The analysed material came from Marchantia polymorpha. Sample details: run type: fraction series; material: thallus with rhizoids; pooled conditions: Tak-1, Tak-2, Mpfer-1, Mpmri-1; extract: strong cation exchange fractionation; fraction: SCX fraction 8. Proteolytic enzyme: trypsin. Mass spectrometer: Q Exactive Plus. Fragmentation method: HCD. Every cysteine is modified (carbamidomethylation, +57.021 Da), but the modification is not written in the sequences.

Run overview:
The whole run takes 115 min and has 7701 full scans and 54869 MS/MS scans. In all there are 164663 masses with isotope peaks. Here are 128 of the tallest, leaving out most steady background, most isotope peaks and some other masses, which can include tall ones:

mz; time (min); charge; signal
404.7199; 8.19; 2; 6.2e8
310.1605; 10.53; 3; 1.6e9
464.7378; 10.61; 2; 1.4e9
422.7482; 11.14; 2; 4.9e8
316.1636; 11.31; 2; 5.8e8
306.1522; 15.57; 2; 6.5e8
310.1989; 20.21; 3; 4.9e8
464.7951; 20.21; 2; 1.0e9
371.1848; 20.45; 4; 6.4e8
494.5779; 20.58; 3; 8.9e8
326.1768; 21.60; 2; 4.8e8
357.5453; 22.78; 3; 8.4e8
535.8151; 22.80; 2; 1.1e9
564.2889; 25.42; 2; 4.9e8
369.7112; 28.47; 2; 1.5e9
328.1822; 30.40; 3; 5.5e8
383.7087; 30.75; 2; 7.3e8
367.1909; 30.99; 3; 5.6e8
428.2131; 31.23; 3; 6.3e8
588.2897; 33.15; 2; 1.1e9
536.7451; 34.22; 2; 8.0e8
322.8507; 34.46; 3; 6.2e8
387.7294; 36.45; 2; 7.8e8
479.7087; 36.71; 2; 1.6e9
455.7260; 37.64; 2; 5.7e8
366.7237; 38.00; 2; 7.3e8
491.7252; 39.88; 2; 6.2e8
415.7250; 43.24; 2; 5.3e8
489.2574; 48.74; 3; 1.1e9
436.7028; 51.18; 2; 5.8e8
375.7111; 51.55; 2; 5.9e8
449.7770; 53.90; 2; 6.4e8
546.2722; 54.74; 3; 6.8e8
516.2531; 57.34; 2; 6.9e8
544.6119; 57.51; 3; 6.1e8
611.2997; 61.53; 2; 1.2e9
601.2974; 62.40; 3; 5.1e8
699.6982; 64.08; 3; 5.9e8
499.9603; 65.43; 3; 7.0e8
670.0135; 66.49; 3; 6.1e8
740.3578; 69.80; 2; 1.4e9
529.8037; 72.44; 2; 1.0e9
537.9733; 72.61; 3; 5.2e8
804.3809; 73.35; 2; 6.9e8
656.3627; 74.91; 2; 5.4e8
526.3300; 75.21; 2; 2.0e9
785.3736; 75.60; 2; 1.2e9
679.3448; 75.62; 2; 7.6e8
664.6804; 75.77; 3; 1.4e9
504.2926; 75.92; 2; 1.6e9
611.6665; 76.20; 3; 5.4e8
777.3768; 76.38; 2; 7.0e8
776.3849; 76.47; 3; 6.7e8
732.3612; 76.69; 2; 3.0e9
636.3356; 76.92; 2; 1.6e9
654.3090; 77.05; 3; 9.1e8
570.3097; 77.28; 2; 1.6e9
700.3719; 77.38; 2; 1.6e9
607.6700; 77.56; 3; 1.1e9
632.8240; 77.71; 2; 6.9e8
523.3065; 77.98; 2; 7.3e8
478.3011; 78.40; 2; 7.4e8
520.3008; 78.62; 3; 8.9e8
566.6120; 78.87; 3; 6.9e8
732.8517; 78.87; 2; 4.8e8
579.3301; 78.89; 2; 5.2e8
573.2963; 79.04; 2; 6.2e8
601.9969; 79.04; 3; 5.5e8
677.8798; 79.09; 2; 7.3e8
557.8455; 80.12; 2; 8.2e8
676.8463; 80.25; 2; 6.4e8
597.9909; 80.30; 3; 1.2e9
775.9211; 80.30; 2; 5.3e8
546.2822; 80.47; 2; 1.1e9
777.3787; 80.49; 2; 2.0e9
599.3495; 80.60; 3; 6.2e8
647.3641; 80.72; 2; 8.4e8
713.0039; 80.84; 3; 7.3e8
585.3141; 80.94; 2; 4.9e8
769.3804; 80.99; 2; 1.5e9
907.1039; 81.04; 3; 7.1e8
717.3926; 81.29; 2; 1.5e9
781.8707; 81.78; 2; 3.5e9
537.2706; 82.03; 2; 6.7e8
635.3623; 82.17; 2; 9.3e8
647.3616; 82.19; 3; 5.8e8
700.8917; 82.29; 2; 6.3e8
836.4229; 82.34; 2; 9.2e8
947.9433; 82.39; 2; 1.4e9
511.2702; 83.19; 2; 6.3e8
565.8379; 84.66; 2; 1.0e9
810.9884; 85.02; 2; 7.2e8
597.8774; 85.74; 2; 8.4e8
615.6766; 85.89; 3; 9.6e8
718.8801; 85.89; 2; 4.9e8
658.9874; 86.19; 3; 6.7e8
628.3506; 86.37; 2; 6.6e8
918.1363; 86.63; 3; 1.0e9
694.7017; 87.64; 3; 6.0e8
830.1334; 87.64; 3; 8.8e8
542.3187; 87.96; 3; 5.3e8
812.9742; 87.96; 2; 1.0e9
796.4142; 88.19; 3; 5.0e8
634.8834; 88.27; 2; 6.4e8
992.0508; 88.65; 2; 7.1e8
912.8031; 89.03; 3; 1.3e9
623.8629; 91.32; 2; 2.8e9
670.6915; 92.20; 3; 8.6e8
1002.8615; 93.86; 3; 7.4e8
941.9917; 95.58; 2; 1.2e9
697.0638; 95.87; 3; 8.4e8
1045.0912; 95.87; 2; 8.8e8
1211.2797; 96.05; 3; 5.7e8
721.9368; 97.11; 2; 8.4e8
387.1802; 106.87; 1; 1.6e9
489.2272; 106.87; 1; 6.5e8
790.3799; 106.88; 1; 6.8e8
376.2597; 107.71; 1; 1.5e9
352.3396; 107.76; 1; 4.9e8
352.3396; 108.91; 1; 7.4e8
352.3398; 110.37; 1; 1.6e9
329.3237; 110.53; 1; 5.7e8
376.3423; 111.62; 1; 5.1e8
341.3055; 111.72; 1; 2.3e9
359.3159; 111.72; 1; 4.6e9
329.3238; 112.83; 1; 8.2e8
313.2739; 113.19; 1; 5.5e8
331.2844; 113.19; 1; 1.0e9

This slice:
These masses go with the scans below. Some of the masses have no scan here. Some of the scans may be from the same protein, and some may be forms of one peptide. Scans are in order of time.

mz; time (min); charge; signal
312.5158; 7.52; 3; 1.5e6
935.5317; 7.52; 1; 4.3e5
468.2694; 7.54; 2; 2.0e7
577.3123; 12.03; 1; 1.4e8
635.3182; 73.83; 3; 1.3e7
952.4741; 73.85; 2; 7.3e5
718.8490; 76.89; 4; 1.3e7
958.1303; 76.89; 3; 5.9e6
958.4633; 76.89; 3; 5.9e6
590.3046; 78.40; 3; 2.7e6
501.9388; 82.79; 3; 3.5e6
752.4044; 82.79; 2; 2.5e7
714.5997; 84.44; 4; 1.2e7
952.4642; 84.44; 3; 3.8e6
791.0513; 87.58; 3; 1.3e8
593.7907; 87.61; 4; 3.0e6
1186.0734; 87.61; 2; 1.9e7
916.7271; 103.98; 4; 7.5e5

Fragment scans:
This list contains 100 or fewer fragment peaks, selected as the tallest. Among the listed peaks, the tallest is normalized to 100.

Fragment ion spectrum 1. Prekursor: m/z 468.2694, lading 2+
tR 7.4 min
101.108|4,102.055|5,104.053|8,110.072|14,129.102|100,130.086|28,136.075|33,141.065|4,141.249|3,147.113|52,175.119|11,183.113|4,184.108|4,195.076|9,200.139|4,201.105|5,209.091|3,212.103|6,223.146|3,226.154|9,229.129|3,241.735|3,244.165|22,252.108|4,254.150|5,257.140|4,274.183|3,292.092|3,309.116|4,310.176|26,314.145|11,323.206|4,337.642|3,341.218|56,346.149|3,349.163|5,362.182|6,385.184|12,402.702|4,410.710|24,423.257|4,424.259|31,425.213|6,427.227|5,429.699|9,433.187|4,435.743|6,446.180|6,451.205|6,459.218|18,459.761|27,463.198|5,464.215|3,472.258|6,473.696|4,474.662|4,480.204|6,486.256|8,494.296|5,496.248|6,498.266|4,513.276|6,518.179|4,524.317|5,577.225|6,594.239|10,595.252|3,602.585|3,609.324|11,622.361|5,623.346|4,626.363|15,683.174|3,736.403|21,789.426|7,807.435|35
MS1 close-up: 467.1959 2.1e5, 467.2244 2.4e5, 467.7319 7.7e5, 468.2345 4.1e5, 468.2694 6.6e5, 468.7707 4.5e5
Matched peaks: 147.113 (y1 +K) | 310.176 (y2 +Y) | 423.257 (y3 +L) | 494.296 (y4 +A) | 622.361 (y5 +Q) | 736.403 (y6 +N) | 807.435 (y7 +A) | 200.139 (b2 +KA) | 513.276 (b5 +NQA) | 257.140 (b5^2+) | 626.363 (b6 +L) | 789.426 (b7 +Y) | 129.102 (y1-H2O) | 130.086 (y1-NH3) | 183.113 (b2-NH3) | 425.213 (b4-NH3) | 496.248 (b5-NH3) | 101.108 (a1) | 459.761 (parent-NH3^2+) | 314.145 (internal ANQ) | 385.184 (internal ANQA) | 427.227 (internal NQAL) | 136.075 (imm Y)
Peptide: KANQALYK (99%)
Source protein: protein-disulfide reductase (Mp_3g20240, A0AAF6B2V3)

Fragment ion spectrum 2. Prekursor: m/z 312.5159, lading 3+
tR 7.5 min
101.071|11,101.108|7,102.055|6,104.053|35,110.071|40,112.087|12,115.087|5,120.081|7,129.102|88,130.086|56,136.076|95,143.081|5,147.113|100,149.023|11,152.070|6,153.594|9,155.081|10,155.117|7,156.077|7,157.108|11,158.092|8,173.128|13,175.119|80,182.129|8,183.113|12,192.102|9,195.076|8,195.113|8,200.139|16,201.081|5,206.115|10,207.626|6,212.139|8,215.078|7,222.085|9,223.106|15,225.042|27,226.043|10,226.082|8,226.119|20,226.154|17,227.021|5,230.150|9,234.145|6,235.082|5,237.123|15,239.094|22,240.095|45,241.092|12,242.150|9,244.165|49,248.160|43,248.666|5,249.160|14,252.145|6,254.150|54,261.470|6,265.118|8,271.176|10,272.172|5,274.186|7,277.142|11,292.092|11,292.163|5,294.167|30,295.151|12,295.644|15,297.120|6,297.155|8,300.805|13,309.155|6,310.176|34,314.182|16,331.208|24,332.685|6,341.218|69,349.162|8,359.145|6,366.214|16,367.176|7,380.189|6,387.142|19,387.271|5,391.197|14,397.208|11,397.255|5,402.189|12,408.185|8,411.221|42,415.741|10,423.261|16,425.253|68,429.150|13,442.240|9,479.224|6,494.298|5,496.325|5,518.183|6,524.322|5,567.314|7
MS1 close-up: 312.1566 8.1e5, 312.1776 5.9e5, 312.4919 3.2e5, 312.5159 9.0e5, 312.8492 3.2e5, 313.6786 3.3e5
The same neutral mass as scan 1, at another charge and at about the same time. Shared peaks include scan 1's b2, y1, y2, y3 and y4.
Matched peaks: 147.113 (y1 +K) | 310.176 (y2 +Y) | 423.261 (y3 +L) | 494.298 (y4 +A) | 200.139 (b2 +KA) | 314.182 (b3 +N) | 442.240 (b4 +Q) | 129.102 (y1-H2O) | 130.086 (y1-NH3) | 292.163 (y2-H2O) | 182.129 (b2-H2O) | 183.113 (b2-NH3) | 297.155 (b3-NH3) | 101.108 (a1) | 101.071 (imm Q) | 136.076 (imm Y)
Peptide: KANQALYK (99%)
Source protein: protein-disulfide reductase (Mp_3g20240, A0AAF6B2V3)

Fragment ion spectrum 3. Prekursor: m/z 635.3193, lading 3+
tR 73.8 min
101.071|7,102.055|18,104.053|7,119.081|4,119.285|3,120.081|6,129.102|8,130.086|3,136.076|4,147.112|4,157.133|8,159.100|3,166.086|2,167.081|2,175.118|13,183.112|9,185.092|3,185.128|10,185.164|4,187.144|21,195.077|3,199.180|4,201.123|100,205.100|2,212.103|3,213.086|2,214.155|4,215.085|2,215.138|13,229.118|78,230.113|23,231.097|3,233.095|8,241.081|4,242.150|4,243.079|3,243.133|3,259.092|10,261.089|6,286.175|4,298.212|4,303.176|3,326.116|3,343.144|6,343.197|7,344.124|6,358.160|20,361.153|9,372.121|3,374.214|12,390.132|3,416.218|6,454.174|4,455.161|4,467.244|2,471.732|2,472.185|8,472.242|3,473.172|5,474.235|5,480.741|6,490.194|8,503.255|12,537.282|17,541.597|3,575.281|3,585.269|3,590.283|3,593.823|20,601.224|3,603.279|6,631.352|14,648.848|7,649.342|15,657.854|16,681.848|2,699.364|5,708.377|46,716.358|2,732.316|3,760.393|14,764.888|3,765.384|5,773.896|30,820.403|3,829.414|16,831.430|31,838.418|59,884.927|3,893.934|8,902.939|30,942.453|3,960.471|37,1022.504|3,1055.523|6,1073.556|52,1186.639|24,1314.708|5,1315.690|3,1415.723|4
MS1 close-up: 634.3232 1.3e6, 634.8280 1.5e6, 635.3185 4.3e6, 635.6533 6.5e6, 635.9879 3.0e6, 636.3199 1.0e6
Matched peaks: 175.118 (y1 +R) | 303.176 (y2 +Q) | 374.214 (y3 +A) | 503.255 (y4 +E) | 631.352 (y5 +K) | 760.393 (y6 +E) | 831.430 (y7 +A) | 416.218 (y7^2+) | 960.471 (y8 +E) | 480.741 (y8^2+) | 1073.556 (y9 +L) | 537.282 (y9^2+) | 1186.639 (y10 +I) | 593.823 (y10^2+) | 1314.708 (y11 +Q) | 657.854 (y11^2+) | 708.377 (y12^2+ +T) | 773.896 (y13^2+ +M) | 838.418 (y14^2+ +E) | 902.939 (y15^2+ +E) | 229.118 (b2 +VE) | 358.160 (b3 +E) | 942.453 (y8-H2O) | 471.732 (y8-H2O^2+) | 648.848 (y11-H2O^2+) | 649.342 (y11-NH3^2+) | 699.364 (y12-H2O^2+) | 764.888 (y13-H2O^2+) | 765.384 (y13-NH3^2+) | 829.414 (y14-H2O^2+) | 893.934 (y15-H2O^2+) | 201.123 (a2) | 205.100 (internal MT-CO) | 212.103 (internal TQ-H2O) | 214.155 (internal QI-CO) | 215.085 (internal MT-H2O) | 215.138 (internal LE-CO) | 230.113 (internal TQ) | 231.097 (internal EE-CO) | 233.095 (internal MT) | 241.081 (internal EE-H2O) | 242.150 (internal QI) | 243.079 (internal EM-H2O) | 243.133 (internal LE) | 259.092 (internal EE) | 261.089 (internal EM) | 343.144 (internal MTQ-H2O) | 343.197 (internal TQI) | 361.153 (internal MTQ) | 372.121 (internal EEM-H2O) | 390.132 (internal EEM) | 474.235 (internal MTQI) | 490.194 (internal EMTQ) | 101.071 (imm Q) | 102.055 (imm E) | 104.053 (imm M)
Peptide: VEEMTQILEAEKEAQR (99%)
Source protein: protein-disulfide reductase (Mp_3g20240, A0AAF6B2V3)

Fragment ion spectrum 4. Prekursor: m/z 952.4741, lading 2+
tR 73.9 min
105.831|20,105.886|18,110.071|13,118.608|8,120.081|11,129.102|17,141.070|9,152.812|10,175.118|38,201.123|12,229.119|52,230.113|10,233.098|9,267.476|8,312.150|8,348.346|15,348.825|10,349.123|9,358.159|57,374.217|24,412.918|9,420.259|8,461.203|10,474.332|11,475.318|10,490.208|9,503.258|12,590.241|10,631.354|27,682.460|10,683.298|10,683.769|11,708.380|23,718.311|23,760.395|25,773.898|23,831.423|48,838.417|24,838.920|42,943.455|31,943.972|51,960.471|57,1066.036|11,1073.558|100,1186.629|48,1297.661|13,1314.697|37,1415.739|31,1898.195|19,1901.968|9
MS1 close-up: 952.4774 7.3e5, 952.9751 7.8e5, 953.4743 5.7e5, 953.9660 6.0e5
Same neutral mass as scan 3, in a different charge state and at about the same time. Shared peaks include scan 3's y7, y8, y9, y10, y11, y12^2+, y13^2+ and y14^2+.
Matched peaks: 175.118 (y1 +R) | 374.217 (y3 +AQ) | 503.258 (y4 +E) | 631.354 (y5 +K) | 760.395 (y6 +E) | 831.423 (y7 +A) | 960.471 (y8 +E) | 1073.558 (y9 +L) | 1186.629 (y10 +I) | 1314.697 (y11 +Q) | 1415.739 (y12 +T) | 708.380 (y12^2+) | 773.898 (y13^2+ +M) | 838.417 (y14^2+ +E) | 229.119 (b2 +VE) | 358.159 (b3 +E) | 590.241 (b5 +MT) | 718.311 (b6 +Q) | 1297.661 (y11-NH3) | 201.123 (a2) | 943.455 (parent-H2O^2+) | 943.972 (parent-NH3^2+) | 230.113 (internal TQ) | 838.920 (y14^2+ M+1)
Peptide: VEEMTQILEAEKEAQR (99%)
Source protein: protein-disulfide reductase (Mp_3g20240, A0AAF6B2V3)

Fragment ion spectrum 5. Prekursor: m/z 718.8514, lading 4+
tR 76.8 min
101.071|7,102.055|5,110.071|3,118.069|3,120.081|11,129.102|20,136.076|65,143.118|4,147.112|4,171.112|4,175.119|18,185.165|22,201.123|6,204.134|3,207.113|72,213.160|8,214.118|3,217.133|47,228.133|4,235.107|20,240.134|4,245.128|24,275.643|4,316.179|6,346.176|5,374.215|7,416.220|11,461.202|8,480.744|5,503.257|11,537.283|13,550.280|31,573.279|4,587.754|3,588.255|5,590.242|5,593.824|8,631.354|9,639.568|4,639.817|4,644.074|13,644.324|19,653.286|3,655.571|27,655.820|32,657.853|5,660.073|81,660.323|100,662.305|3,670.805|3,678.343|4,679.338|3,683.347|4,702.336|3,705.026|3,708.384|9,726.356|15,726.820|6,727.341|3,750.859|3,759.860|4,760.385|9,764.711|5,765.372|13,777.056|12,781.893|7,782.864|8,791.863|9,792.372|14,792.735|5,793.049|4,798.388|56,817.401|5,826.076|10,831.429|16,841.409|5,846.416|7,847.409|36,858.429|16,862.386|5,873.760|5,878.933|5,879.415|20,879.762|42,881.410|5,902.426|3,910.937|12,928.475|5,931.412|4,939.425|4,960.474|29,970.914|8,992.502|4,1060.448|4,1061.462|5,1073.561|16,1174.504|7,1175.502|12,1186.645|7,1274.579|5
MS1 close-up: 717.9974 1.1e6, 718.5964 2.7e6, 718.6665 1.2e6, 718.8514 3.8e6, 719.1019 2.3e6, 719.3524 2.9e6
Matched peaks: 175.119 (y1 +R) | 374.215 (y3 +AQ) | 503.257 (y4 +E) | 631.354 (y5 +K) | 316.179 (y5^2+) | 760.385 (y6 +E) | 831.429 (y7 +A) | 416.220 (y7^2+) | 960.474 (y8 +E) | 480.744 (y8^2+) | 1073.561 (y9 +L) | 537.283 (y9^2+) | 1186.645 (y10 +I) | 593.824 (y10^2+) | 657.853 (y11^2+ +Q) | 708.384 (y12^2+ +T) | 781.893 (y13^2+ +M[Oxidation]) | 846.416 (y14^2+ +E) | 910.937 (y15^2+ +E) | 683.347 (y17^3+ +KV) | 726.356 (y18^3+ +E) | 764.711 (y19^3+ +D) | 798.388 (y20^3+ +T) | 847.409 (y21^3+ +F) | 879.762 (y22^3+ +P) | 660.073 (y22^4+) | 235.107 (b2 +AY) | 878.933 (y15-CH4SO^2+) | 902.426 (y15-NH3^2+) | 207.113 (a2) | 217.133 (internal PF-CO) | 245.128 (internal PF) | 346.176 (internal PFT) | 461.202 (internal PFTD) | 590.242 (internal PFTDE) | 101.071 (imm Q) | 102.055 (imm E) | 120.081 (imm F) | 136.076 (imm Y) | 660.323 (y22^4+ M+1)
Peptide: AYPFTDEKVEEM[Oxidation]TQILEAEKEAQR with an M+1 precursor (99%)
Source protein: protein-disulfide reductase (Mp_3g20240, A0AAF6B2V3)

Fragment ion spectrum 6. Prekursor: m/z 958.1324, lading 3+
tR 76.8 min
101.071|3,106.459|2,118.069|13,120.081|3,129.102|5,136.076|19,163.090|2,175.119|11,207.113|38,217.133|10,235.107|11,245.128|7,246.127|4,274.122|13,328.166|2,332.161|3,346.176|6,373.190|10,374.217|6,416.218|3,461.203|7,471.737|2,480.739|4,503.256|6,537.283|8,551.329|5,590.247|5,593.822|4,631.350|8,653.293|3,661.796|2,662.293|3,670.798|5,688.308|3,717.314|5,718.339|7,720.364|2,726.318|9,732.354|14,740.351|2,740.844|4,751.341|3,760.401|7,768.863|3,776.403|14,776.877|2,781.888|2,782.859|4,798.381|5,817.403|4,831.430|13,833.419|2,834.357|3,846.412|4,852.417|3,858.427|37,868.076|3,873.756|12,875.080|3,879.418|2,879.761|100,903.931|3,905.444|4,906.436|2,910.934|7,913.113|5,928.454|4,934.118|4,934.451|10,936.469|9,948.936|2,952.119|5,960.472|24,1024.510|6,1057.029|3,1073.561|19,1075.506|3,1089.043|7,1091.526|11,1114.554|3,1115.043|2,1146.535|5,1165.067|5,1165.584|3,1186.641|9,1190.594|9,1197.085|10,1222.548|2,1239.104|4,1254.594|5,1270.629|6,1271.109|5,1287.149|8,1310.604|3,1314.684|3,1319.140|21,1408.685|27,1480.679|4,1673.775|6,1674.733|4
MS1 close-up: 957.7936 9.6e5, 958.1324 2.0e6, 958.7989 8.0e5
Matched peaks: 175.119 (y1 +R) | 374.217 (y3 +AQ) | 503.256 (y4 +E) | 631.350 (y5 +K) | 760.401 (y6 +E) | 831.430 (y7 +A) | 416.218 (y7^2+) | 960.472 (y8 +E) | 480.739 (y8^2+) | 1073.561 (y9 +L) | 537.283 (y9^2+) | 1186.641 (y10 +I) | 593.822 (y10^2+) | 1314.684 (y11 +Q) | 781.888 (y13^2+ +M[Oxidation]T) | 846.412 (y14^2+ +E) | 910.934 (y15^2+ +E) | 1024.510 (y17^2+ +KV) | 1089.043 (y18^2+ +E) | 1146.535 (y19^2+ +D) | 1197.085 (y20^2+ +T) | 1270.629 (y21^2+ +F) | 1319.140 (y22^2+ +P) | 879.761 (y22^3+) | 934.118 (y23^3+ +Y) | 235.107 (b2 +AY) | 332.161 (b3 +P) | 471.737 (y8-H2O^2+) | 1114.554 (y19-CH4SO^2+) | 1310.604 (y22-NH3^2+) | 834.357 (b14-H2O^2+) | 207.113 (a2) | 952.119 (parent-NH3^3+) | 328.166 (internal PFT-H2O) | 346.176 (internal PFT) | 461.203 (internal PFTD) | 590.247 (internal PFTDE) | 718.339 (internal PFTDEK) | 101.071 (imm Q) | 120.081 (imm F) | 136.076 (imm Y) | 934.451 (y23^3+ M+1)
Peptide: AYPFTDEKVEEM[Oxidation]TQILEAEKEAQR with an M+1 precursor (99%)
Source protein: protein-disulfide reductase (Mp_3g20240, A0AAF6B2V3)

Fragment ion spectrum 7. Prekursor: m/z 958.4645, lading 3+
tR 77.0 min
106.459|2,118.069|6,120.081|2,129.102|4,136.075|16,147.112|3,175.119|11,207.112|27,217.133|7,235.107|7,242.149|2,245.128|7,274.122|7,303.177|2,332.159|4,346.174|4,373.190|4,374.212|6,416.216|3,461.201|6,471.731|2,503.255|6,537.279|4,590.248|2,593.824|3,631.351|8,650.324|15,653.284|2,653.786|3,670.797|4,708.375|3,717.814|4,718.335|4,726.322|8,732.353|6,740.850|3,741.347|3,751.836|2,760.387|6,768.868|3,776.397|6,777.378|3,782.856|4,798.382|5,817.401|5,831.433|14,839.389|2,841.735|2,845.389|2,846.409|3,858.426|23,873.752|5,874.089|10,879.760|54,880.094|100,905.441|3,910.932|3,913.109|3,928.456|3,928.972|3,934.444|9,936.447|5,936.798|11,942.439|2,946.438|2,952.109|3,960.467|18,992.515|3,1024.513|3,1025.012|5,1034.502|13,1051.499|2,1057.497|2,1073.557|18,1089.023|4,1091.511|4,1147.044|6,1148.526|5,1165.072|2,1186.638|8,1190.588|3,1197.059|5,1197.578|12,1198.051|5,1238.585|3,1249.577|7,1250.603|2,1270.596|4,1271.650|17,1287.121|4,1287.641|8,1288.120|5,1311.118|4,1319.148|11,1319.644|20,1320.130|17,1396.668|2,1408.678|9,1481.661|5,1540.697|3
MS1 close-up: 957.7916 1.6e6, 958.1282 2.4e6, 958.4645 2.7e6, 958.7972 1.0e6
Matched peaks: 175.119 (y1 +R) | 303.177 (y2 +Q) | 374.212 (y3 +A) | 503.255 (y4 +E) | 631.351 (y5 +K) | 760.387 (y6 +E) | 831.433 (y7 +A) | 416.216 (y7^2+) | 960.467 (y8 +E) | 1073.557 (y9 +L) | 537.279 (y9^2+) | 1186.638 (y10 +I) | 593.824 (y10^2+) | 708.375 (y12^2+ +TQ) | 846.409 (y14^2+ +EM[Oxidation]) | 910.932 (y15^2+ +E) | 1024.513 (y17^2+ +KV) | 1089.023 (y18^2+ +E) | 1197.059 (y20^2+ +TD) | 1270.596 (y21^2+ +F) | 1319.148 (y22^2+ +P) | 879.760 (y22^3+) | 235.107 (b2 +AY) | 332.159 (b3 +P) | 1051.499 (b9) | 1249.577 (b21^2+) | 471.731 (y8-H2O^2+) | 992.515 (y17-CH4SO^2+) | 1165.072 (y20-CH4SO^2+) | 207.112 (a2) | 952.109 (parent-NH3^3+) | 346.174 (internal PFT) | 461.201 (internal PFTD) | 718.335 (internal PFTDEK) | 120.081 (imm F) | 136.075 (imm Y) | 880.094 (y22^3+ M+1) | 1025.012 (y17^2+ M+1) | 1319.644 (y22^2+ M+1)
Peptide: AYPFTDEKVEEM[Oxidation]TQILEAEKEAQR with an M+2 precursor (99%)
Source protein: protein-disulfide reductase (Mp_3g20240, A0AAF6B2V3)

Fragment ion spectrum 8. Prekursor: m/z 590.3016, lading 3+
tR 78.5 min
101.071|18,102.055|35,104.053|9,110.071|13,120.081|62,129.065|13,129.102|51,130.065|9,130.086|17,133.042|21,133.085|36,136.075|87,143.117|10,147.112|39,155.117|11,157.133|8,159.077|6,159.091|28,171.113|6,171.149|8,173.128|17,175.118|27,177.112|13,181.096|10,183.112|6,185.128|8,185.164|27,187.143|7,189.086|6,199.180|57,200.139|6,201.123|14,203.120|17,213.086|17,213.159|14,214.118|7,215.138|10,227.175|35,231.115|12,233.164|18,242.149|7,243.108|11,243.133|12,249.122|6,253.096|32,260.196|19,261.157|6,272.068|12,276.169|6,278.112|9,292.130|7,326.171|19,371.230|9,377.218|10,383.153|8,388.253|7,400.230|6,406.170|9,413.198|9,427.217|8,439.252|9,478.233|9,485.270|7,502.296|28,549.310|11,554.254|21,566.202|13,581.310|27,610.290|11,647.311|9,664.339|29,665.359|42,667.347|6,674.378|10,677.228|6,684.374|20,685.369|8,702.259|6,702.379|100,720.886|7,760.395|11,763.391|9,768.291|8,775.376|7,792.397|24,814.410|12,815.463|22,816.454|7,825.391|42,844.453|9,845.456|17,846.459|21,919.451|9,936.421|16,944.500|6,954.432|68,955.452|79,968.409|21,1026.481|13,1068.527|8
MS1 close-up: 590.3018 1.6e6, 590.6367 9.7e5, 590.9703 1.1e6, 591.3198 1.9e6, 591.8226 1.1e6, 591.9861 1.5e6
Matched peaks: 147.112 (y1 +K) | 260.196 (y2 +L) | 388.253 (y3 +Q) | 502.296 (y4 +N) | 665.359 (y5 +Y) | 825.391 (y6 +C) | 413.198 (y6^2+) | 954.432 (y7 +E) | 276.169 (b2 +KF) | 377.218 (b3 +T) | 702.379 (b6 +PDL) | 815.463 (b7 +I) | 944.500 (b8 +E) | 129.102 (y1-H2O) | 130.086 (y1-NH3) | 371.230 (y3-NH3) | 485.270 (y4-NH3) | 936.421 (y7-H2O) | 684.374 (b6-H2O) | 326.171 (internal PDL) | 406.170 (internal YNQ) | 427.217 (internal TPDL) | 439.252 (internal PDLI) | 566.202 (internal CYNQ) | 101.071 (imm Q) | 102.055 (imm E) | 120.081 (imm F) | 133.042 (imm C(cam)) | 136.075 (imm Y)
Peptide: KFTPDLIECYNQLK (99%)
Source protein: protein-disulfide reductase (Mp_3g20240, A0AAF6B2V3)

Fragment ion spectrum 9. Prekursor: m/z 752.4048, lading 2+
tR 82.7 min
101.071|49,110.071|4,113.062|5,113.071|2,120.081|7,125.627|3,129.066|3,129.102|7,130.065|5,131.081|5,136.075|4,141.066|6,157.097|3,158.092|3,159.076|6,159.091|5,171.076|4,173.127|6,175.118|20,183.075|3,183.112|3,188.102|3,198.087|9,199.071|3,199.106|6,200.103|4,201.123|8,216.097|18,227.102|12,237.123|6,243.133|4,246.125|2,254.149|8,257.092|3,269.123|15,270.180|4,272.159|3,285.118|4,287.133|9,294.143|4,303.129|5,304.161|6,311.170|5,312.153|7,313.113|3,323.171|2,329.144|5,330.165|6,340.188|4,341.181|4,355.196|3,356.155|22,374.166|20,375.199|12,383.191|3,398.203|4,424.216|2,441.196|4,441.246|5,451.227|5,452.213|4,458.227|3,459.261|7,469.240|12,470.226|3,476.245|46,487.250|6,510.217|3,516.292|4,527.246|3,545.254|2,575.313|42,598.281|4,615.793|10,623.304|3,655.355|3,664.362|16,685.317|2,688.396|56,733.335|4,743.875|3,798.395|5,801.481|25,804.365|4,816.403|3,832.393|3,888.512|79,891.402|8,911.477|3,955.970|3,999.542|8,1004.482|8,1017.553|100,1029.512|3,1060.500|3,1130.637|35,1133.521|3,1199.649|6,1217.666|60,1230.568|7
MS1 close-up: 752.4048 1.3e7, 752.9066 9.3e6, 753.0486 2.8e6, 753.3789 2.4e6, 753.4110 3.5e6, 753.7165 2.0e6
Matched peaks: 175.118 (y1 +R) | 304.161 (y2 +E) | 375.199 (y3 +A) | 476.245 (y4 +T) | 575.313 (y5 +V) | 688.396 (y6 +L) | 801.481 (y7 +L) | 888.512 (y8 +S) | 1017.553 (y9 +E) | 1130.637 (y10 +L) | 1217.666 (y11 +S) | 159.076 (b2 +AS) | 287.133 (b3 +Q) | 374.166 (b4 +S) | 487.250 (b5 +L) | 816.403 (b8 +ESL) | 158.092 (y1-NH3) | 999.542 (y9-H2O) | 1199.649 (y11-H2O) | 664.362 (y12-H2O^2+) | 141.066 (b2-H2O) | 269.123 (b3-H2O) | 356.155 (b4-H2O) | 469.240 (b5-H2O) | 470.226 (b5-NH3) | 598.281 (b6-H2O) | 685.317 (b7-H2O) | 798.395 (b8-H2O) | 911.477 (b9-H2O) | 131.081 (a2) | 173.127 (internal SL-CO) | 183.112 (internal SL-H2O) | 188.102 (internal SQ-CO) | 198.087 (internal SQ-H2O) | 201.123 (internal SL) | 216.097 (internal SQ) | 243.133 (internal LE) | 254.149 (internal VTA-H2O) | 272.159 (internal VTA) | 285.118 (internal SQS-H2O) | 303.129 (internal SQS) | 312.153 (internal SLE-H2O) | 330.165 (internal SLE) | 458.227 (internal QSLE) | 101.071 (imm Q)
Peptide: ASQSLESLLVTAER (99%)
Source protein: protein-disulfide reductase (Mp_3g20240, A0AAF6B2V3)

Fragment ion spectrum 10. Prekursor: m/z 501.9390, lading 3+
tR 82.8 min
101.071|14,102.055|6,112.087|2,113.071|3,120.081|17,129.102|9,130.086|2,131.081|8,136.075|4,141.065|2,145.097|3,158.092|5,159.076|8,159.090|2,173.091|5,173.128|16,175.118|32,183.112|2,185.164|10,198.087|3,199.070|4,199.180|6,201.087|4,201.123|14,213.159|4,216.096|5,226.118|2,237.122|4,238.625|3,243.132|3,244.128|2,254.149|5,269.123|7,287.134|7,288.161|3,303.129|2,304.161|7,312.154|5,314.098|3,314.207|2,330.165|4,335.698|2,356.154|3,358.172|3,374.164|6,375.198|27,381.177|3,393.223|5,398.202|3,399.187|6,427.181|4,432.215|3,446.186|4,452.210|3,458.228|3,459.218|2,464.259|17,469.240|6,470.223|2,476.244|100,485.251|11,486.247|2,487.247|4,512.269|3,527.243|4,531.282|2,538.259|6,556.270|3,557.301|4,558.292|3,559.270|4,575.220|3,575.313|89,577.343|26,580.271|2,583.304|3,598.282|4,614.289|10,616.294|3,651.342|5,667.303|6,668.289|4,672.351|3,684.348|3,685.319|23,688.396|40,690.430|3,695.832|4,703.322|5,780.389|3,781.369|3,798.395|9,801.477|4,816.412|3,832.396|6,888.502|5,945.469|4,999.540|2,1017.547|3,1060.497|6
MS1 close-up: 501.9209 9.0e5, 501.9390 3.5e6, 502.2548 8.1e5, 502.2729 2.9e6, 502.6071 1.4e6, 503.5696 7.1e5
Same neutral mass as scan 9, at another charge and at about the same time. Shared peaks include scan 9's y2, y3, y4, y5, y6, y7, y8 and y9.
Matched peaks: 175.118 (y1 +R) | 304.161 (y2 +E) | 375.198 (y3 +A) | 476.244 (y4 +T) | 238.625 (y4^2+) | 575.313 (y5 +V) | 288.161 (y5^2+) | 688.396 (y6 +L) | 801.477 (y7 +L) | 888.502 (y8 +S) | 1017.547 (y9 +E) | 159.076 (b2 +AS) | 287.134 (b3 +Q) | 374.164 (b4 +S) | 487.247 (b5 +L) | 616.294 (b6 +E) | 703.322 (b7 +S) | 816.412 (b8 +L) | 158.092 (y1-NH3) | 358.172 (y3-NH3) | 458.228 (y4-H2O) | 459.218 (y4-NH3) | 557.301 (y5-H2O) | 558.292 (y5-NH3) | 335.698 (y6-H2O^2+) | 999.540 (y9-H2O) | 141.065 (b2-H2O) | 269.123 (b3-H2O) | 356.154 (b4-H2O) | 469.240 (b5-H2O) | 470.223 (b5-NH3) | 598.282 (b6-H2O) | 685.319 (b7-H2O) | 798.395 (b8-H2O) | 131.081 (a2) | 145.097 (internal TA-CO) | 173.091 (internal TA) | 173.128 (internal SL-CO) | 183.112 (internal SL-H2O) | 185.164 (internal LV-CO) | 198.087 (internal SQ-H2O) | 201.087 (internal AE) | 201.123 (internal SL) | 213.159 (internal LV) | 216.096 (internal SQ) | 243.132 (internal LE) | 303.129 (internal SQS) | 312.154 (internal SLE-H2O) | 314.207 (internal SLL) | 330.165 (internal SLE) | 101.071 (imm Q) | 102.055 (imm E) | 112.087 (imm R-NH3)
Peptide: ASQSLESLLVTAER (99%)
Source protein: protein-disulfide reductase (Mp_3g20240, A0AAF6B2V3)

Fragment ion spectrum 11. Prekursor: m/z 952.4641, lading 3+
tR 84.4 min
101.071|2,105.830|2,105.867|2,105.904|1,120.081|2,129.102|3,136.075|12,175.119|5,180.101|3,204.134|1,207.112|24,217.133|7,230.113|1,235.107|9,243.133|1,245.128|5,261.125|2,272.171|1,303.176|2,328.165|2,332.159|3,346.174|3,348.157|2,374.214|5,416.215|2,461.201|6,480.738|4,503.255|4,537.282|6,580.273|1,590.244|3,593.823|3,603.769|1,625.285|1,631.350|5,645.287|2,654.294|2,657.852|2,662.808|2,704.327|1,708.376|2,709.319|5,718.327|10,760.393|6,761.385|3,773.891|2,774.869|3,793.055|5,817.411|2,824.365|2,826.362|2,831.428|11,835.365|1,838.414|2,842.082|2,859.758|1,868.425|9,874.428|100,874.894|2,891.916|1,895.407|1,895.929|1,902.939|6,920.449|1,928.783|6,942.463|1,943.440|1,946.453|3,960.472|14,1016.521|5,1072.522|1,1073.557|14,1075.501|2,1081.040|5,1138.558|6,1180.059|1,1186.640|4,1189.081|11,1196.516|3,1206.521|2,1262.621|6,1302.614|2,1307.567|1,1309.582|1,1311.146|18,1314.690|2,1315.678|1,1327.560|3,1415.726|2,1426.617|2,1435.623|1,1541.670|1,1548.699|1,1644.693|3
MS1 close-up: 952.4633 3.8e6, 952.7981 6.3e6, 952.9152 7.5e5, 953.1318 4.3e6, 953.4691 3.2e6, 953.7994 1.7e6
Relative to scan 3, this peptide measures about 951.43 Da heavier. Recurring here: scan 3's y10, y10^2+, y11, y11^2+, y12^2+, y13^2+, y14^2+ and y15^2+. Shifted by that mass: scan 3's b3 to 1309.582 (b11 here).
Matched peaks: 175.119 (y1 +R) | 303.176 (y2 +Q) | 374.214 (y3 +A) | 503.255 (y4 +E) | 631.350 (y5 +K) | 760.393 (y6 +E) | 831.428 (y7 +A) | 416.215 (y7^2+) | 960.472 (y8 +E) | 480.738 (y8^2+) | 1073.557 (y9 +L) | 537.282 (y9^2+) | 1186.640 (y10 +I) | 593.823 (y10^2+) | 1314.690 (y11 +Q) | 657.852 (y11^2+) | 1415.726 (y12 +T) | 708.376 (y12^2+) | 773.891 (y13^2+ +M) | 838.414 (y14^2+ +E) | 902.939 (y15^2+ +E) | 1016.521 (y17^2+ +KV) | 1081.040 (y18^2+ +E) | 1138.558 (y19^2+ +D) | 1189.081 (y20^2+ +T) | 1262.621 (y21^2+ +F) | 842.082 (y21^3+) | 1311.146 (y22^2+ +P) | 874.428 (y22^3+) | 928.783 (y23^3+ +Y) | 235.107 (b2 +AY) | 332.159 (b3 +P) | 580.273 (b5 +FT) | 1309.582 (b11) | 1541.670 (b13 +MT) | 835.365 (b14^2+ +Q) | 891.916 (b15^2+ +I) | 942.463 (y8-H2O) | 943.440 (y8-NH3) | 1072.522 (y18-NH3^2+) | 1180.059 (y20-H2O^2+) | 1302.614 (y22-NH3^2+) | 826.362 (b14-H2O^2+) | 207.112 (a2) | 946.453 (parent-H2O^3+) | 217.133 (internal PF-CO) | 230.113 (internal TQ) | 243.133 (internal LE) | 245.128 (internal PF) | 261.125 (internal YP) | 328.165 (internal PFT-H2O) | 346.174 (internal PFT) | 461.201 (internal PFTD) | 590.244 (internal PFTDE) | 101.071 (imm Q) | 120.081 (imm F) | 136.075 (imm Y)
Peptide: AYPFTDEKVEEMTQILEAEKEAQR (99%)
Source protein: protein-disulfide reductase (Mp_3g20240, A0AAF6B2V3)

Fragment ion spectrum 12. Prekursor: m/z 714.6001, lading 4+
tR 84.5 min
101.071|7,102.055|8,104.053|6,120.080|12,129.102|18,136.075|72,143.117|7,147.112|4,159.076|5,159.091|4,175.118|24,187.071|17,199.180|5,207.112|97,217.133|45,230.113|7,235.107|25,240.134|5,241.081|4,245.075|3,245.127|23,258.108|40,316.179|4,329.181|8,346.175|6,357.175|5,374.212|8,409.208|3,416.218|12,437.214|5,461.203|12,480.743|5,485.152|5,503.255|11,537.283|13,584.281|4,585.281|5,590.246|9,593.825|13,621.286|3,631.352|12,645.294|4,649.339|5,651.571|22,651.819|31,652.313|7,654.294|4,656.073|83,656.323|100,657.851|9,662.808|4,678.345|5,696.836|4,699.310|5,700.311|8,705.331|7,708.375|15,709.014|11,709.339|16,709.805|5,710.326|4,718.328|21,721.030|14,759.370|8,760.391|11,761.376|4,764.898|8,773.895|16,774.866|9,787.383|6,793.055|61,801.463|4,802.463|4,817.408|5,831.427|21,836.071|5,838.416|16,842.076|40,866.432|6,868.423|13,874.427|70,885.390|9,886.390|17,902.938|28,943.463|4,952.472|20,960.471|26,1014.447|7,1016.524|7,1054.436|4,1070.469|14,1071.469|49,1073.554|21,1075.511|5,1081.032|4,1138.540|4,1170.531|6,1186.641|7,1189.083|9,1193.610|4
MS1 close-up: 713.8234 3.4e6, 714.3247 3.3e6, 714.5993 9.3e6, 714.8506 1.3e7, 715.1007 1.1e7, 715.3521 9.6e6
Same neutral mass as scan 11, at another charge and at about the same time. Recurring here: scan 11's y13^2+, y14^2+, y15^2+, y17^2+, y18^2+, y20^2+, y21^3+ and y22^3+.
Matched peaks: 175.118 (y1 +R) | 374.212 (y3 +AQ) | 503.255 (y4 +E) | 631.352 (y5 +K) | 316.179 (y5^2+) | 760.391 (y6 +E) | 831.427 (y7 +A) | 416.218 (y7^2+) | 960.471 (y8 +E) | 480.743 (y8^2+) | 1073.554 (y9 +L) | 537.283 (y9^2+) | 1186.641 (y10 +I) | 593.825 (y10^2+) | 657.851 (y11^2+ +Q) | 708.375 (y12^2+ +T) | 773.895 (y13^2+ +M) | 838.416 (y14^2+ +E) | 902.938 (y15^2+ +E) | 952.472 (y16^2+ +V) | 1016.524 (y17^2+ +K) | 1081.032 (y18^2+ +E) | 721.030 (y18^3+) | 759.370 (y19^3+ +D) | 1189.083 (y20^2+ +T) | 793.055 (y20^3+) | 842.076 (y21^3+ +F) | 874.427 (y22^3+ +P) | 656.073 (y22^4+) | 696.836 (y23^4+ +Y) | 235.107 (b2 +AY) | 649.339 (y11-NH3^2+) | 207.112 (a2) | 217.133 (internal PF-CO) | 230.113 (internal TQ) | 245.075 (internal DE) | 245.127 (internal PF) | 329.181 (internal AEK) | 346.175 (internal PFT) | 461.203 (internal PFTD) | 590.246 (internal PFTDE) | 101.071 (imm Q) | 102.055 (imm E) | 104.053 (imm M) | 120.080 (imm F) | 136.075 (imm Y) | 656.323 (y22^4+ M+1)
Peptide: AYPFTDEKVEEMTQILEAEKEAQR (99%)
Source protein: protein-disulfide reductase (Mp_3g20240, A0AAF6B2V3)

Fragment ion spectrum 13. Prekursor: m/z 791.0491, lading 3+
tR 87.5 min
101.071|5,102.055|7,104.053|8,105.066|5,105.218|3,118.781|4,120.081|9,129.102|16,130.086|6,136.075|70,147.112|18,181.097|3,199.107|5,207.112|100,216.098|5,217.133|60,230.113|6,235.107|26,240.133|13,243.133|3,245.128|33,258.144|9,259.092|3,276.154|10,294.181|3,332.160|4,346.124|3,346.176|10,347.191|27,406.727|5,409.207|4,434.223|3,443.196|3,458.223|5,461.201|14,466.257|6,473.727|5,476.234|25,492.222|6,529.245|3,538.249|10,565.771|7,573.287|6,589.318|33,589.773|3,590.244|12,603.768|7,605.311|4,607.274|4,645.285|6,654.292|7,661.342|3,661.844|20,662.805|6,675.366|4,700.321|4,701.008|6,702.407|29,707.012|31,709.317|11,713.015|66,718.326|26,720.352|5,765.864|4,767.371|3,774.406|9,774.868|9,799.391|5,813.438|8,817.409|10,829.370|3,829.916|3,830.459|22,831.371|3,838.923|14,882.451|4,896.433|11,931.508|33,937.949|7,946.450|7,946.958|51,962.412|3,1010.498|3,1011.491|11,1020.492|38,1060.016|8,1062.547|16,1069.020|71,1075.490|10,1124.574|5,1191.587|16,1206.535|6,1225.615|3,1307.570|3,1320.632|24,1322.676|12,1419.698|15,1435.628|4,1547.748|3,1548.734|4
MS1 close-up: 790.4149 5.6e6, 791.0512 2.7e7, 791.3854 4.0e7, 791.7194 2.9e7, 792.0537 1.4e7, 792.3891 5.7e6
Relative to scan 11, this peptide measures about 484.25 Da lighter. The peaks in common include that scan's b2 and b3. Moved by the same mass: scan 11's y6 to 276.154 (y2 here), y7 to 347.191 (y3 here), y8 to 476.234 (y4 here), y9 to 589.318 (y5 here), y10 to 702.407 (y6 here).
Matched peaks: 147.112 (y1 +K) | 276.154 (y2 +E) | 347.191 (y3 +A) | 476.234 (y4 +E) | 589.318 (y5 +L) | 702.407 (y6 +I) | 830.459 (y7 +Q) | 931.508 (y8 +T) | 466.257 (y8^2+) | 1062.547 (y9 +M) | 1191.587 (y10 +E) | 1320.632 (y11 +E) | 1419.698 (y12 +V) | 774.406 (y13^2+ +K) | 838.923 (y14^2+ +E) | 896.433 (y15^2+ +D) | 946.958 (y16^2+ +T) | 1020.492 (y17^2+ +F) | 1069.020 (y18^2+ +P) | 713.015 (y18^3+) | 767.371 (y19^3+ +Y) | 235.107 (b2 +AY) | 332.160 (b3 +P) | 129.102 (y1-H2O) | 130.086 (y1-NH3) | 258.144 (y2-H2O) | 458.223 (y4-H2O) | 813.438 (y7-NH3) | 406.727 (y7-H2O^2+) | 829.916 (y14-H2O^2+) | 937.949 (y16-H2O^2+) | 1011.491 (y17-H2O^2+) | 1060.016 (y18-H2O^2+) | 207.112 (a2) | 217.133 (internal PF-CO) | 230.113 (internal TQ) | 243.133 (internal LE) | 245.128 (internal PF) | 259.092 (internal EE) | 346.124 (internal TDE) | 346.176 (internal PFT) | 461.201 (internal PFTD) | 590.244 (internal PFTDE) | 101.071 (imm Q) | 102.055 (imm E) | 104.053 (imm M) | 120.081 (imm F) | 136.075 (imm Y)
Peptide: AYPFTDEKVEEMTQILEAEK (99%)
Source protein: protein-disulfide reductase (Mp_3g20240, A0AAF6B2V3)

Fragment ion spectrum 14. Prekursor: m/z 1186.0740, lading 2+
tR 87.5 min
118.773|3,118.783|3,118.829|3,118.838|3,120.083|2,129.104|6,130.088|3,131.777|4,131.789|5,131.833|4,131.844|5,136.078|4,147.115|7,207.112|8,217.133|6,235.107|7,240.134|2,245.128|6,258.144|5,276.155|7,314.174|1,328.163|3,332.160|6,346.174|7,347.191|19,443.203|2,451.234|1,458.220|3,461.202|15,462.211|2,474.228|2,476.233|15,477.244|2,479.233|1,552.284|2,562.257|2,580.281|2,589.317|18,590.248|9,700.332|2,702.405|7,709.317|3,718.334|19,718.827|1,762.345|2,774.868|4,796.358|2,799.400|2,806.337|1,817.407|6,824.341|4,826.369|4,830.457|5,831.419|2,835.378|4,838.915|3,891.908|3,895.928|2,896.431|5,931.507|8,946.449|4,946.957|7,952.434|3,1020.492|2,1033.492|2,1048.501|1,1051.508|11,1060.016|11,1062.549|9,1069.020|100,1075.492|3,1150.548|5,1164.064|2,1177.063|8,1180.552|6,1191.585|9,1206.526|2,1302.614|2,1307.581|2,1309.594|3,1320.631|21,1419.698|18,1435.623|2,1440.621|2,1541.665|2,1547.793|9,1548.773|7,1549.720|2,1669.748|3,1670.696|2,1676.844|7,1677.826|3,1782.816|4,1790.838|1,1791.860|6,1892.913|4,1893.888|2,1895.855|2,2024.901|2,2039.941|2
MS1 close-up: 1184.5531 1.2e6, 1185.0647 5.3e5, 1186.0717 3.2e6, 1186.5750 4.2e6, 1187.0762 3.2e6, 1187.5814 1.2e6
Same neutral mass as scan 13, in a different charge state and at about the same time. Shared peaks include that scan's y10, y11, y12, y14^2+, y15^2+, y16^2+, y17^2+ and y18^2+.
Matched peaks: 147.115 (y1 +K) | 276.155 (y2 +E) | 347.191 (y3 +A) | 476.233 (y4 +E) | 589.317 (y5 +L) | 702.405 (y6 +I) | 830.457 (y7 +Q) | 931.507 (y8 +T) | 1062.549 (y9 +M) | 1191.585 (y10 +E) | 1320.631 (y11 +E) | 1419.698 (y12 +V) | 1547.793 (y13 +K) | 1676.844 (y14 +E) | 838.915 (y14^2+) | 1791.860 (y15 +D) | 896.431 (y15^2+) | 1892.913 (y16 +T) | 946.957 (y16^2+) | 1020.492 (y17^2+ +F) | 1069.020 (y18^2+ +P) | 1150.548 (y19^2+ +Y) | 235.107 (b2 +AY) | 332.160 (b3 +P) | 479.233 (b4 +F) | 580.281 (b5 +T) | 824.341 (b7 +DE) | 952.434 (b8 +K) | 1051.508 (b9 +V) | 1180.552 (b10 +E) | 1309.594 (b11 +E) | 1440.621 (b12 +M) | 1541.665 (b13 +T) | 1669.748 (b14 +Q) | 835.378 (b14^2+) | 1782.816 (b15 +I) | 891.908 (b15^2+) | 1048.501 (b18^2+ +LEA) | 130.088 (y1-NH3) | 258.144 (y2-H2O) | 458.220 (y4-H2O) | 1302.614 (y11-H2O) | 1060.016 (y18-H2O^2+) | 562.257 (b5-H2O) | 806.337 (b7-H2O) | 1033.492 (b9-H2O) | 762.345 (b13-H2O^2+) | 826.369 (b14-H2O^2+) | 207.112 (a2) | 451.234 (a4) | 1177.063 (parent-H2O^2+) | 217.133 (internal PF-CO) | 245.128 (internal PF) | 328.163 (internal PFT-H2O) | 346.174 (internal PFT) | 461.202 (internal PFTD) | 718.334 (internal PFTDEK) | 120.083 (imm F) | 136.078 (imm Y)
Peptide: AYPFTDEKVEEMTQILEAEK (99%)
Source protein: protein-disulfide reductase (Mp_3g20240, A0AAF6B2V3)

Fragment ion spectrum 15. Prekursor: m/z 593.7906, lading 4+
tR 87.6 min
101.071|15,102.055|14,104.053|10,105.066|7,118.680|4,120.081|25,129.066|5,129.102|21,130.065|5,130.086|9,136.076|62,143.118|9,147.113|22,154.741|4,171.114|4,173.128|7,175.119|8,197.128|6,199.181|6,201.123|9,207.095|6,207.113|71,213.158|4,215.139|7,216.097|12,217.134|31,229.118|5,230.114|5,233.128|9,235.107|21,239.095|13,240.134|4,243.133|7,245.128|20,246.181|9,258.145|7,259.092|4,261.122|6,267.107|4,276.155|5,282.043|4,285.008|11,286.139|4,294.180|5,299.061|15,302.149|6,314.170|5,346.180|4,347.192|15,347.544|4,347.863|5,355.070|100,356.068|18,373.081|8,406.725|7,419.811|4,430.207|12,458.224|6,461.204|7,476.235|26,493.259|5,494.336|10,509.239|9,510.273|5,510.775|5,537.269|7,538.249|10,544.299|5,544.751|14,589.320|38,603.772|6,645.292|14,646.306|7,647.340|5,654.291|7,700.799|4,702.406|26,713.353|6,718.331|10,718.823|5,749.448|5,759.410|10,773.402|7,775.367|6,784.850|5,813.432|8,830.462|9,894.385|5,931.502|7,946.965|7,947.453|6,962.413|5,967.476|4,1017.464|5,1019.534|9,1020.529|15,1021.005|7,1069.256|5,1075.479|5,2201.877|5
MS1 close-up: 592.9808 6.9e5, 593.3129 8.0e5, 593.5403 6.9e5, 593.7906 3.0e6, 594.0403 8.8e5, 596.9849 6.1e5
Matched peaks: 147.113 (y1 +K) | 276.155 (y2 +E) | 347.192 (y3 +A) | 476.235 (y4 +E) | 589.320 (y5 +L) | 702.406 (y6 +I) | 830.462 (y7 +Q) | 931.502 (y8 +T) | 946.965 (y16^2+) | 235.107 (b2 +AY) | 129.102 (y1-H2O) | 130.086 (y1-NH3) | 258.145 (y2-H2O) | 458.224 (y4-H2O) | 813.432 (y7-NH3) | 406.725 (y7-H2O^2+) | 207.113 (a2) | 314.170 (internal LEA) | 461.204 (internal PFTD) | 509.239 (internal YPFT) | 101.071 (imm Q) | 102.055 (imm E) | 104.053 (imm M) | 120.081 (imm F) | 136.076 (imm Y)
Peptide: AYPFTDEKVEEMTQILEAEK with an M+1 precursor (99%)
Source protein: protein-disulfide reductase (Mp_3g20240, A0AAF6B2V3)

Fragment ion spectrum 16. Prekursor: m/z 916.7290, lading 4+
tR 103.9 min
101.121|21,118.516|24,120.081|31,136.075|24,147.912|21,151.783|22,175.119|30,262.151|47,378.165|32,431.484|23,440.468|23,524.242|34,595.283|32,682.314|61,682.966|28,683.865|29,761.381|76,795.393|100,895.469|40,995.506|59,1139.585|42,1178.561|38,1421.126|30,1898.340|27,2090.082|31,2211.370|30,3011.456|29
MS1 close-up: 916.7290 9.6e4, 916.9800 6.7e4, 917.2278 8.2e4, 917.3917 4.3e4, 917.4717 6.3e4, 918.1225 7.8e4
Matched peaks: 175.119 (y1 +R) | 262.151 (y2 +S) | 524.242 (y4 +FD) | 595.283 (y5 +A) | 682.314 (y6 +S) | 795.393 (y7 +I) | 995.506 (y9 +TV) | 378.165 (b3 +VYD) | 761.381 (b7) | 120.081 (imm F) | 136.075 (imm Y)
Peptide: VYDVQGVPSLVILDSDAQIIQEDAVTVISAFDSR with an M+1 precursor (90%)
Source protein: protein-disulfide reductase (Mp_3g20240, A0AAF6B2V3)

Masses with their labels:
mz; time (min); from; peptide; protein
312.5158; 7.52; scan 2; KANQALYK; protein-disulfide reductase (A0AAF6B2V3)
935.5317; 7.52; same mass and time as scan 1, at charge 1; KANQALYK; protein-disulfide reductase (A0AAF6B2V3)
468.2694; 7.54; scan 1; KANQALYK; protein-disulfide reductase (A0AAF6B2V3)
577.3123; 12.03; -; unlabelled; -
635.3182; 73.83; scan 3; VEEMTQILEAEKEAQR; protein-disulfide reductase (A0AAF6B2V3)
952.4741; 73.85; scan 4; VEEMTQILEAEKEAQR; protein-disulfide reductase (A0AAF6B2V3)
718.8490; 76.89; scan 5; AYPFTDEKVEEM[Oxidation]TQILEAEKEAQR with an M+1 precursor; protein-disulfide reductase (A0AAF6B2V3)
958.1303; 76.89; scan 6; AYPFTDEKVEEM[Oxidation]TQILEAEKEAQR with an M+1 precursor; protein-disulfide reductase (A0AAF6B2V3)
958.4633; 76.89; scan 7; AYPFTDEKVEEM[Oxidation]TQILEAEKEAQR with an M+2 precursor; protein-disulfide reductase (A0AAF6B2V3)
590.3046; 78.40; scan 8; KFTPDLIECYNQLK; protein-disulfide reductase (A0AAF6B2V3)
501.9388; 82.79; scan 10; ASQSLESLLVTAER; protein-disulfide reductase (A0AAF6B2V3)
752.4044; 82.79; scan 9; ASQSLESLLVTAER; protein-disulfide reductase (A0AAF6B2V3)
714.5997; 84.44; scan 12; AYPFTDEKVEEMTQILEAEKEAQR; protein-disulfide reductase (A0AAF6B2V3)
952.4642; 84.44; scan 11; AYPFTDEKVEEMTQILEAEKEAQR; protein-disulfide reductase (A0AAF6B2V3)
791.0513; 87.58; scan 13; AYPFTDEKVEEMTQILEAEK; protein-disulfide reductase (A0AAF6B2V3)
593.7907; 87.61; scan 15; AYPFTDEKVEEMTQILEAEK with an M+1 precursor; protein-disulfide reductase (A0AAF6B2V3)
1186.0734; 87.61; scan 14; AYPFTDEKVEEMTQILEAEK; protein-disulfide reductase (A0AAF6B2V3)
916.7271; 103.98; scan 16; VYDVQGVPSLVILDSDAQIIQEDAVTVISAFDSR with an M+1 precursor; protein-disulfide reductase (A0AAF6B2V3)

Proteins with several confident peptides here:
- Scans 1, 2, 3, 4, 5, 6, 7, 8, 9, 10, 11, 12, 13, 14, 15 and 16: 7 peptides of protein-disulfide reductase (Mp_3g20240, A0AAF6B2V3). These scans cover residues 243-256 and 294-373 of its 632 residues.